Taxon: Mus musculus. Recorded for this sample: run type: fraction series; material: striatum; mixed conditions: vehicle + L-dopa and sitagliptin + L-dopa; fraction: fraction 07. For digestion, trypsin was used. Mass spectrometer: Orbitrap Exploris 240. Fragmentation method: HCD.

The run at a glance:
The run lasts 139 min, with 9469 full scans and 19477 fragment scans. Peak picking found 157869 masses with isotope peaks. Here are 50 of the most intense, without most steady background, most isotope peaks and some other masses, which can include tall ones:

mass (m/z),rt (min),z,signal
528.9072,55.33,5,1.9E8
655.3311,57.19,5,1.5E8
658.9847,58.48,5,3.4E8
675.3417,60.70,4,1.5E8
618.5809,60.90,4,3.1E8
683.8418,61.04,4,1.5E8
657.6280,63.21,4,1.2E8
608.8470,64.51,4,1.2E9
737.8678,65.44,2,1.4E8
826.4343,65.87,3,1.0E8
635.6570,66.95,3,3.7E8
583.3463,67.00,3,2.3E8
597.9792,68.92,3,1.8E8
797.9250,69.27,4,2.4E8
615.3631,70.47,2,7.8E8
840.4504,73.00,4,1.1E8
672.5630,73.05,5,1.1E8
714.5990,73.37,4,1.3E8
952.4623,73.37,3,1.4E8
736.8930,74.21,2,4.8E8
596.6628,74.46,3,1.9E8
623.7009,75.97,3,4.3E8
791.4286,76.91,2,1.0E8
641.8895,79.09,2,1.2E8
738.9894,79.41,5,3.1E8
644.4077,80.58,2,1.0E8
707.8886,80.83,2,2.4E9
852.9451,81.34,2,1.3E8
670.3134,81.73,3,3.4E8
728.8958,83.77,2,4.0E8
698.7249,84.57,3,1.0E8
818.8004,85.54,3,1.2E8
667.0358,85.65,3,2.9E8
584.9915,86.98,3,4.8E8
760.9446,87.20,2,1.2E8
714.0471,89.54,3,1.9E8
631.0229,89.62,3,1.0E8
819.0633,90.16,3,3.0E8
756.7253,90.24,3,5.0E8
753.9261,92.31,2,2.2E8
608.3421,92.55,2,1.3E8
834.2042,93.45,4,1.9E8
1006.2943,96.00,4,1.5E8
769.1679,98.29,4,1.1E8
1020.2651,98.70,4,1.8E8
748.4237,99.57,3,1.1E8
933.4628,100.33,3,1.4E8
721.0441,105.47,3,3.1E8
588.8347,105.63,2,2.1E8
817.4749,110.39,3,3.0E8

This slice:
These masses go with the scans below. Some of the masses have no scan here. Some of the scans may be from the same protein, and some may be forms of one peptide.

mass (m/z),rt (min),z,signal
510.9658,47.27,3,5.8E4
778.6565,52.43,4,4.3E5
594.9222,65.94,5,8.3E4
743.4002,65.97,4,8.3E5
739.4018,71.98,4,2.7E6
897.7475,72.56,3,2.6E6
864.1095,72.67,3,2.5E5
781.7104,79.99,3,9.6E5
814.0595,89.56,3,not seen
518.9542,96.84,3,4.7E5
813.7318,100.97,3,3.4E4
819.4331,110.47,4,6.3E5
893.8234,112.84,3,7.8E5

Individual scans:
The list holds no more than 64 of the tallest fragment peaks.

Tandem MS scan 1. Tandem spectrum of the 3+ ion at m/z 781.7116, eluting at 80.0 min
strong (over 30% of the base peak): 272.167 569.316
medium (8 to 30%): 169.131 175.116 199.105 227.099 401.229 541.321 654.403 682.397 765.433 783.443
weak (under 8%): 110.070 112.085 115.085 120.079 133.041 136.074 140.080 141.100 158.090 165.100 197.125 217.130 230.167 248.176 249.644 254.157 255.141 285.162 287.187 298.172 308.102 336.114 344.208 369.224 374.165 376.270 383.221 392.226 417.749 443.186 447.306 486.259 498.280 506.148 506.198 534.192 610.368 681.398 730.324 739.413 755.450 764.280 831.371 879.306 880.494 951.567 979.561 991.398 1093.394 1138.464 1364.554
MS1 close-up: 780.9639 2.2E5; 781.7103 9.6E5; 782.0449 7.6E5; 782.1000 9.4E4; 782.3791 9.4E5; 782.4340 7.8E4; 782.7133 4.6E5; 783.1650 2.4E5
Assignments: y1 +R (175.116), y2 +P (272.167), y4 +VD (486.259), y6 +ED (730.324), y7 +T (831.371), y8 +C[Carbamidomethyl] (991.398), y9 +F (1138.464), y11 +PE (1364.554), b1 +[TMT6plex]-G (287.187), b2 +G (344.208), b3 +G (401.229), b4 +P (498.280), b5 +A (569.316), b6 +L (682.397), b7 +T (783.443), b8 +P (880.494), b9 +V (979.561), y1-NH3 (158.090), y2-H2O (254.157), y2-NH3 (255.141), b3-H2O (383.221), b7-H2O (765.433), a5 (541.321), a6 (654.403), a7 (755.450), a9 (951.567), internal-PV-CO (169.131), internal-PV (197.125), internal-TP (199.105), internal-PE (227.099), internal-TPV (298.172), internal-FC[Carbamidomethyl] (308.102), internal-PEF (374.165), internal-C[Carbamidomethyl]TED (506.148), internal-PEFC[Carbamidomethyl] (534.192), internal-PEFC[Carbamidomethyl]TE (764.280), immonium R-NH3 (112.085), immonium F (120.079), immonium C(cam) (133.041), whole tag (230.167)
Possible identities:
1) [TMT6plex]-GGGPALTPVPEFC[Carbamidomethyl]TEDVDPR | 99%
Source protein: Beta-1,3-glucosyltransferase (B3glct, Q8BHT6)

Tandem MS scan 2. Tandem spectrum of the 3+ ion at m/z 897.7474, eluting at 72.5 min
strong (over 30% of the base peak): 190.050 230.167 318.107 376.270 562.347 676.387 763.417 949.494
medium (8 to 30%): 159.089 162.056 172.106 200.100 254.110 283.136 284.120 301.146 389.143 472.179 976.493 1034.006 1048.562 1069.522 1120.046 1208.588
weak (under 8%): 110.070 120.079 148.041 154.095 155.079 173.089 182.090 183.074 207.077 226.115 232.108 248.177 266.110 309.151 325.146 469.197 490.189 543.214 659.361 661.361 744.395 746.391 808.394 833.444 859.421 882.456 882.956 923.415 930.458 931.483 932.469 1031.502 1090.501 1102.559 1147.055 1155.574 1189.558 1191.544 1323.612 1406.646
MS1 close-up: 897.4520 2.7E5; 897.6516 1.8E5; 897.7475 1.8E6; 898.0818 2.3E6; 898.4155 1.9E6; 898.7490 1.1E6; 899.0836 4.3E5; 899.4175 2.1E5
Assignments: y1 +K[TMT6plex] (376.270), y2 +W (562.347), y3 +N (676.387), y4 +S (763.417), y5 +W (949.494), y6 +V (1048.562), y7 +C[Carbamidomethyl] (1208.588), y8 +D (1323.612), b1 +[Acetyl]-M[Oxidation] (190.050), b2 +Q (318.107), b3 +A (389.143), b4 +T (490.189), y3-NH3 (659.361), y4-NH3 (746.391), y5-H2O (931.483), y5-NH3 (932.469), y9-CH4SO (1406.646), b2-CH4SO (254.110), b3-CH4SO (325.146), b4-H2O (472.179), b5-H2O (543.214), a1 (162.056), internal-AT-H2O (155.079), internal-QA-CO (172.106), internal-AT (173.089), internal-QA (200.100), internal-QAT-H2O (283.136), internal-QAT (301.146), internal-DSTK[TMT6plex] (661.361), immonium W (159.089), whole tag (230.167)
Possible identities:
1) [Acetyl]-M[Oxidation]QATADSTK[TMT6plex]M[Oxidation]DC[Carbamidomethyl]VWSNWK[TMT6plex] | 99%
Source protein: Reticulon (Rtn1, A3QM89)

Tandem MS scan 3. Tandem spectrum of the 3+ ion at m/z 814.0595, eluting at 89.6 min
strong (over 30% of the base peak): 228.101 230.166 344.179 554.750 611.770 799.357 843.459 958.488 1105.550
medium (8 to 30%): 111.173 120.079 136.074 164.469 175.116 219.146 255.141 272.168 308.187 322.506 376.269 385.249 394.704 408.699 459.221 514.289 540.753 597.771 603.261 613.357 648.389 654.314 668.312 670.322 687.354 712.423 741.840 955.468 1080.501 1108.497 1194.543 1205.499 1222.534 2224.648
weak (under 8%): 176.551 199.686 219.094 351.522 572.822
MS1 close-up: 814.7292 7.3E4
Assignments: y1 +R (175.116), y2 +P (272.168), y3 +I (385.249), y4 +E (514.289), y5 +V (613.357), y6 +V (712.423), y7 +M (843.459), y8 +N[Deamidated] (958.488), y9 +F (1105.550), b4 (687.354), b4++ (344.179), b5++ +E (408.699), b7 +YE (1108.497), b7++ (554.750), b8 +N (1222.534), b8++ (611.770), b9++ +L (668.312), b10++ +F (741.840), b11++ +N[Deamidated] (799.357), y2-NH3 (255.141), b4-NH3 (670.322), b8-NH3 (1205.499), b8-NH3++ (603.261), a7 (1080.501), a8 (1194.543), internal-MVVE (459.221), immonium F (120.079), immonium Y (136.074), whole tag (230.166)
Possible identities:
1) [TMT6plex]-ARN[Deamidated]DEYENLFN[Deamidated]MVVEIPR | 95%
Source protein: Inorganic pyrophosphatase 2, mitochondrial (Ppa2, Q91VM9)

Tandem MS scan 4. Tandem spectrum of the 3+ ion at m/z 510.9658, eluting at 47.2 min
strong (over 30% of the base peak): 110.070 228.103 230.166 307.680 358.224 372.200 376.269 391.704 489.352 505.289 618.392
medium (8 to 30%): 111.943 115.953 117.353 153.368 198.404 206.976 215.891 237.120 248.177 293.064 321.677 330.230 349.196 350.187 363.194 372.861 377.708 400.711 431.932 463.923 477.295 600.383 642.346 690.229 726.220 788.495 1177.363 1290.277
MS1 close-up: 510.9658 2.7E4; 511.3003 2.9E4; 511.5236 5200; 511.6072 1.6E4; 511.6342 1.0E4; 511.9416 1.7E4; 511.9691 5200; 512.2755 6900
Assignments: y1 +K[TMT6plex] (376.269), y2 +I (489.352), y3 +E (618.392), y5 +GI (788.495), b1 +[TMT6plex]-Q (358.224), b2 +F (505.289), b3 +H (642.346), b3++ (321.677), b4++ +T (372.200), b5++ +G (400.711), y3-H2O (600.383), b4-H2O++ (363.194), b5-H2O++ (391.704), a1 (330.230), a2 (477.295), immonium H (110.070), whole tag (230.166)
Possible identities:
1) [TMT6plex]-QFHTGIEIK[TMT6plex] | 99%
Source protein: Protein argonaute-2 (Ago2, Q8CJG0)

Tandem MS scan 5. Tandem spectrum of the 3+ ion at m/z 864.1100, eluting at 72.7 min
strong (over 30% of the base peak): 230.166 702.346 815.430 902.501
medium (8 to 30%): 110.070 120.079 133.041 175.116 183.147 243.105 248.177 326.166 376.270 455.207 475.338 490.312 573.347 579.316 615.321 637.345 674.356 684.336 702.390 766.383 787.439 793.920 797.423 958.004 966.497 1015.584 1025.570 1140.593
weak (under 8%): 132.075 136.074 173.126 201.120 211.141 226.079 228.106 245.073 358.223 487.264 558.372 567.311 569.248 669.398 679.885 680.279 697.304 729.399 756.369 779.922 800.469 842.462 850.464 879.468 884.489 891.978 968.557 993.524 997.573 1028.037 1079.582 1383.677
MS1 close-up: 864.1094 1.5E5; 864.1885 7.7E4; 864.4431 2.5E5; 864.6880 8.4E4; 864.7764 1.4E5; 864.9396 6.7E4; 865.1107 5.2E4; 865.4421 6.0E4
Assignments: y1 +K[TMT6plex] (376.270), y2 +N (490.312), y3 +M[Oxidation] (637.345), y4 +E (766.383), y5 +L (879.468), y6 +S (966.497), y7 +L (1079.582), b1 +[TMT6plex]-Q (358.223), b2 +E (487.264), b3 +Q (615.321), b4 +S (702.346), b5 +L (815.430), b7 +PI (1025.570), b8 +D (1140.593), b10 +EN (1383.677), y3-CH4SO (573.347), y4-CH4SO (702.390), y6-CH4SO (902.501), y7-CH4SO (1015.584), b4-H2O (684.336), b5-H2O (797.423), a4 (674.356), a5 (787.439), a7 (997.573), internal-PID (326.166), internal-PIDE (455.207), internal-PIDEN (569.248), internal-PIDENQ (697.304), whole tag (230.166)
Possible identities:
1) [TMT6plex]-QEQSLPIDENQLSLEM[Oxidation]NK[TMT6plex] | 99%
Source protein: Neprilysin (Mme, Q61391)

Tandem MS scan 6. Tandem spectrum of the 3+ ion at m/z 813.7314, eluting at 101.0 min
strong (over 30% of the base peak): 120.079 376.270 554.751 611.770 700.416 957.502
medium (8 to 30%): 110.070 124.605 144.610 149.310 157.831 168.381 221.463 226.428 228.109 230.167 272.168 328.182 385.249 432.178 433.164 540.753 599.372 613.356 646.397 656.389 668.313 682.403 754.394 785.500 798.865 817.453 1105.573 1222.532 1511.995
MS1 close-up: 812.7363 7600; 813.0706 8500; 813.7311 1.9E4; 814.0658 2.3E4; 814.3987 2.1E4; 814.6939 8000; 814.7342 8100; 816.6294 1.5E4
Compared with scan 3, the neutral mass is about 0.98 Da lighter. Shared peaks include scan 3's b7++, b8, b8++, b9++, y2, y3 and y5. Moved by the same mass, divided by the ion's charge: that scan's b11++ to 798.865, y8 to 957.502.
Assignments: y2 +PR (272.168), y3 +I (385.249), y5 +VE (613.356), y8 +NMV (957.502), b7++ (554.751), b8 +N (1222.532), b8++ (611.770), b9++ +L (668.313), b11++ +FN (798.865), internal-VVE (328.182), immonium F (120.079), whole tag (230.167)
Possible identities:
1) [TMT6plex]-ARN[Deamidated]DEYENLFNMVVEIPR | 75%
2) [TMT6plex]-ARNDEYEN[Deamidated]LFNMVVEIPR | 10%
Too few site-determining ions to place the modification firmly.
Source protein: Inorganic pyrophosphatase 2, mitochondrial (Ppa2, Q91VM9), if the peptide is right

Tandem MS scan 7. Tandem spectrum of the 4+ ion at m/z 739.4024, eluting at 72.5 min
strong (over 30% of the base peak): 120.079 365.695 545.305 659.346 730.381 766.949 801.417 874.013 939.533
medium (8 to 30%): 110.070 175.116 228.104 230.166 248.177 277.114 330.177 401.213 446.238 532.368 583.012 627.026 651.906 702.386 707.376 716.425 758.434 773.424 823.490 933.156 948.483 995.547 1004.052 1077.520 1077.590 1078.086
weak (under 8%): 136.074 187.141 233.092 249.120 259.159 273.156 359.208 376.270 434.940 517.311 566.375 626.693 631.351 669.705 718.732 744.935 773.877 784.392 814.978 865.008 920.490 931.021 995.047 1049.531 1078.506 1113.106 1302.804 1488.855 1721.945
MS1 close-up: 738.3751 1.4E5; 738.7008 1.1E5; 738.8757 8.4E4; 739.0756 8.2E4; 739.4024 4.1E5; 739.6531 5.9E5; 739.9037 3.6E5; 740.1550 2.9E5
Assignments: y1 +R (175.116), y2 +K[TMT6plex] (532.368), y5++ +K[TMT6plex]LE (566.375), y7 +GN (1302.804), y7++ (651.906), y7+++ (434.940), y8++ +E (716.425), y9++ +T (766.949), y10++ +L (823.490), y11++ +T (874.013), y11+++ (583.012), y12++ +M (939.533), y12+++ (626.693), y13++ +E (1004.052), y13+++ (669.705), y14++ +F (1077.590), y14+++ (718.732), y15++ +A (1113.106), b1 +[TMT6plex]-E (359.208), b2 +S (446.238), b3 +V (545.305), b4 +N (659.346), b5 +A (730.381), b6 +A (801.417), b7 +F (948.483), b8 +E (1077.520), y9-NH3++ (758.434), y10-NH3++ (814.978), y11-H2O++ (865.008), y12-NH3++ (931.021), y13-H2O++ (995.047), y13-NH3++ (995.547), b6-NH3 (784.392), a3 (517.311), a4 (631.351), a5 (702.386), a6 (773.424), a7 (920.490), a8 (1049.531), internal-MT (233.092), internal-FE-CO (249.120), internal-FE (277.114), immonium F (120.079), whole tag (230.166), y12+++ iso1 (627.026), y14++ iso1 (1078.086)
Possible identities:
1) [TMT6plex]-ESVNAAFEMTLTEGNK[TMT6plex]LEK[TMT6plex]R | 99%
Source protein: Enoyl-CoA hydratase, mitochondrial (Echs1, Q8BH95)

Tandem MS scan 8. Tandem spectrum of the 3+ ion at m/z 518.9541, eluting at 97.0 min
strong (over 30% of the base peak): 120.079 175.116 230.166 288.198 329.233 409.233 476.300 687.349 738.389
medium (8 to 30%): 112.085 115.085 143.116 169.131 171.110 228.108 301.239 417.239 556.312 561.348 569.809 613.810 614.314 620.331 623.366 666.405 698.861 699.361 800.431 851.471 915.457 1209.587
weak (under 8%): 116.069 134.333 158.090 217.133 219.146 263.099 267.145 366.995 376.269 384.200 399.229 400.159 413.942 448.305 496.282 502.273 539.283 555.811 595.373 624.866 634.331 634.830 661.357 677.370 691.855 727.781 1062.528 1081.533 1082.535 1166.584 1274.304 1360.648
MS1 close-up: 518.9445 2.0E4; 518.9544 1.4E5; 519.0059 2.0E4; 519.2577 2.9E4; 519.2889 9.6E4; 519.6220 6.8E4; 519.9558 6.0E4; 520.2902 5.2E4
Assignments: y1 +R (175.116), y2 +I (288.198), y3 +E (417.239), y6++ +LMR (409.233), y9++ +FFD (613.810), b1 +[TMT6plex]-V (329.233), b2 +F (476.300), b3 +F (623.366), b4 +D (738.389), b5 +L (851.471), b7++ +MR (569.809), b8++ +E (634.331), y1-NH3 (158.090), y3-H2O (399.229), y4-NH3 (556.312), y5-NH3 (687.349), y6-NH3 (800.431), y7-NH3 (915.457), y8-NH3 (1062.528), y9-NH3 (1209.587), a1 (301.239), a2 (448.305), a3 (595.373), internal-FD (263.099), immonium R-NH3 (112.085), immonium F (120.079), whole tag (230.166), y9++ iso1 (614.314), b8++ iso1 (634.830)
Possible identities:
1) [TMT6plex]-VFFDLMREIR | 99%
Source protein: Ras-related protein Ral-A (Rala, P63321) (or a close relative)

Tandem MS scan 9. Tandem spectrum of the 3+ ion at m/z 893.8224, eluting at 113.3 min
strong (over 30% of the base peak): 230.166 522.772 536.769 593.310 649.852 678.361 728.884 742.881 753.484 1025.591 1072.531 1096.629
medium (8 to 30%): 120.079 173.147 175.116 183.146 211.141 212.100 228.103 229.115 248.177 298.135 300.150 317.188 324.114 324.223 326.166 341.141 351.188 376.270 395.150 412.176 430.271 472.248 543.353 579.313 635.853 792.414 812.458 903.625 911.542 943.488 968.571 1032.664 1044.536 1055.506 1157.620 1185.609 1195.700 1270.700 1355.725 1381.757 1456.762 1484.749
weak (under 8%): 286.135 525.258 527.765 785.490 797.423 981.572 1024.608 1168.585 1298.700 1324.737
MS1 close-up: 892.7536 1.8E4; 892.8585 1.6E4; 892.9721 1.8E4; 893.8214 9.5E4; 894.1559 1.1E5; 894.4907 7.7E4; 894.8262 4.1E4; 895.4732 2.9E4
Assignments: y1 +R (175.116), y3 +AA (317.188), y4 +I (430.271), y5 +L (543.353), y7 +PL (753.484), y10 +GGT (968.571), y11 +G (1025.591), y12 +A (1096.629), y13 +V (1195.700), y14 +E (1324.737), y15 +G (1381.757), b4++ (351.188), b6 +LE (943.488), b6++ (472.248), b7 +E (1072.531), b7++ (536.769), b8 +L (1185.609), b8++ (593.310), b9 +L (1298.700), b9++ (649.852), b10 +G (1355.725), b10++ (678.361), b11 +E (1484.749), b11++ (742.881), b12++ +V (792.414), b5-NH3 (797.423), b7-NH3 (1055.506), b7-H2O++ (527.765), b8-NH3 (1168.585), a7 (1044.536), a8 (1157.620), a9 (1270.700), a11 (1456.762), internal-PL-CO (183.146), internal-PL (211.141), internal-EV (229.115), internal-GEV (286.135), internal-LGE (300.150), internal-PLL (324.223), whole tag (230.166)
Possible identities:
1) [TMT6plex]-GREELEELLGEVAGGGTPLLIAAR | 99%
Source protein: Protein fem-1 homolog A-A (Fem1aa, Q9Z2G1) (or a close relative)

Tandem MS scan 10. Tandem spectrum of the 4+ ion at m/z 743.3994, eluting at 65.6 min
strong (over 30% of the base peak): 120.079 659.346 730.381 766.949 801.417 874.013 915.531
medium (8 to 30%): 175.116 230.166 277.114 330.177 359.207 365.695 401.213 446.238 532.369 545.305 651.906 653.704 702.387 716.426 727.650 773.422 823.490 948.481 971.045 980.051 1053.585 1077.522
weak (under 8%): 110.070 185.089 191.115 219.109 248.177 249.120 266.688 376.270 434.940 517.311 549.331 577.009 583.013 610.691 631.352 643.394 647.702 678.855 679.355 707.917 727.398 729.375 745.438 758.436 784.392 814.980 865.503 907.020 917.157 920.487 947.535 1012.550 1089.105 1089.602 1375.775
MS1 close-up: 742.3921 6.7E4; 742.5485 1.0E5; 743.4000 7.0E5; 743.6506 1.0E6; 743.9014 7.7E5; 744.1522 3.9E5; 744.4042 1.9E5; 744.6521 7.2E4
Against scan 7, the neutral mass is about 15.99 Da heavier. Recurring here: scan 7's y2, y7++, y7+++, y8++, y9++, y10++, y11++ and y11+++. Shifted by that mass, divided by the ion's charge: scan 7's y12++ to 947.535.
Assignments: y1 +R (175.116), y2 +K[TMT6plex] (532.369), y2++ (266.688), y7++ (651.906), y7+++ (434.940), y8++ +E (716.426), y9++ +T (766.949), y10++ +L (823.490), y10+++ (549.331), y11++ +T (874.013), y11+++ (583.013), y12++ +M[Oxidation] (947.535), b1 +[TMT6plex]-E (359.207), b2 +S (446.238), b3 +V (545.305), b4 +N (659.346), b5 +A (730.381), b6 +A (801.417), b7 +F (948.481), b8 +E (1077.522), y7-NH3++ (643.394), y8-NH3++ (707.917), y9-NH3++ (758.436), y10-NH3++ (814.980), y11-NH3++ (865.503), y12-CH4SO++ (915.531), b6-NH3 (784.392), a3 (517.311), a4 (631.352), a5 (702.387), a6 (773.422), a7 (920.487), precursor-CH4SO++++ (727.398), internal-AF-CO (191.115), internal-AF (219.109), internal-FE-CO (249.120), internal-FE (277.114), immonium F (120.079), whole tag (230.166), precursor-CH4SO++++ iso1 (727.650)
Possible identities:
1) [TMT6plex]-ESVNAAFEM[Oxidation]TLTEGNK[TMT6plex]LEK[TMT6plex]R | 99%
Source protein: Enoyl-CoA hydratase, mitochondrial (Echs1, Q8BH95)

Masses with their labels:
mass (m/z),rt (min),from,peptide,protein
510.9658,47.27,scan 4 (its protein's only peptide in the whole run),[TMT6plex]-QFHTGIEIK[TMT6plex],Ago2 (rests on one peptide)
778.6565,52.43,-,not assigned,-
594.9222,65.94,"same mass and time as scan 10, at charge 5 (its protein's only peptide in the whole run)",[TMT6plex]-ESVNAAFEM[Oxidation]TLTEGNK[TMT6plex]LEK[TMT6plex]R,Echs1 (rests on one peptide)
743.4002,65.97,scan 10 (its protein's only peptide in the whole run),[TMT6plex]-ESVNAAFEM[Oxidation]TLTEGNK[TMT6plex]LEK[TMT6plex]R,Echs1 (rests on one peptide)
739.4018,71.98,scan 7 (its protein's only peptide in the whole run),[TMT6plex]-ESVNAAFEMTLTEGNK[TMT6plex]LEK[TMT6plex]R,Echs1 (rests on one peptide)
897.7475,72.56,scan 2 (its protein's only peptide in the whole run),[Acetyl]-M[Oxidation]QATADSTK[TMT6plex]M[Oxidation]DC[Carbamidomethyl]VWSNWK[TMT6plex],Rtn1 (rests on one peptide)
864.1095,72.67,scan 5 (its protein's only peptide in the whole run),[TMT6plex]-QEQSLPIDENQLSLEM[Oxidation]NK[TMT6plex],Mme (rests on one peptide)
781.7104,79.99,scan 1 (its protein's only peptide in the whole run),[TMT6plex]-GGGPALTPVPEFC[Carbamidomethyl]TEDVDPR,B3glct (rests on one peptide)
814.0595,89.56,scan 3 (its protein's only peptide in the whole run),[TMT6plex]-ARN[Deamidated]DEYENLFN[Deamidated]MVVEIPR,Ppa2 (rests on one peptide)
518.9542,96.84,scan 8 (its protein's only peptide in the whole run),[TMT6plex]-VFFDLMREIR,Rala (or a close relative) (rests on one peptide)
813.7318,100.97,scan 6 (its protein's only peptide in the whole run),[TMT6plex]-ARN[Deamidated]DEYENLFNMVVEIPR (uncertain),"Ppa2, if the peptide is right (rests on one peptide)"
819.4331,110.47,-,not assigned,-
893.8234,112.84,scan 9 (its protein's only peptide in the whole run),[TMT6plex]-GREELEELLGEVAGGGTPLLIAAR,Fem1aa (or a close relative) (rests on one peptide)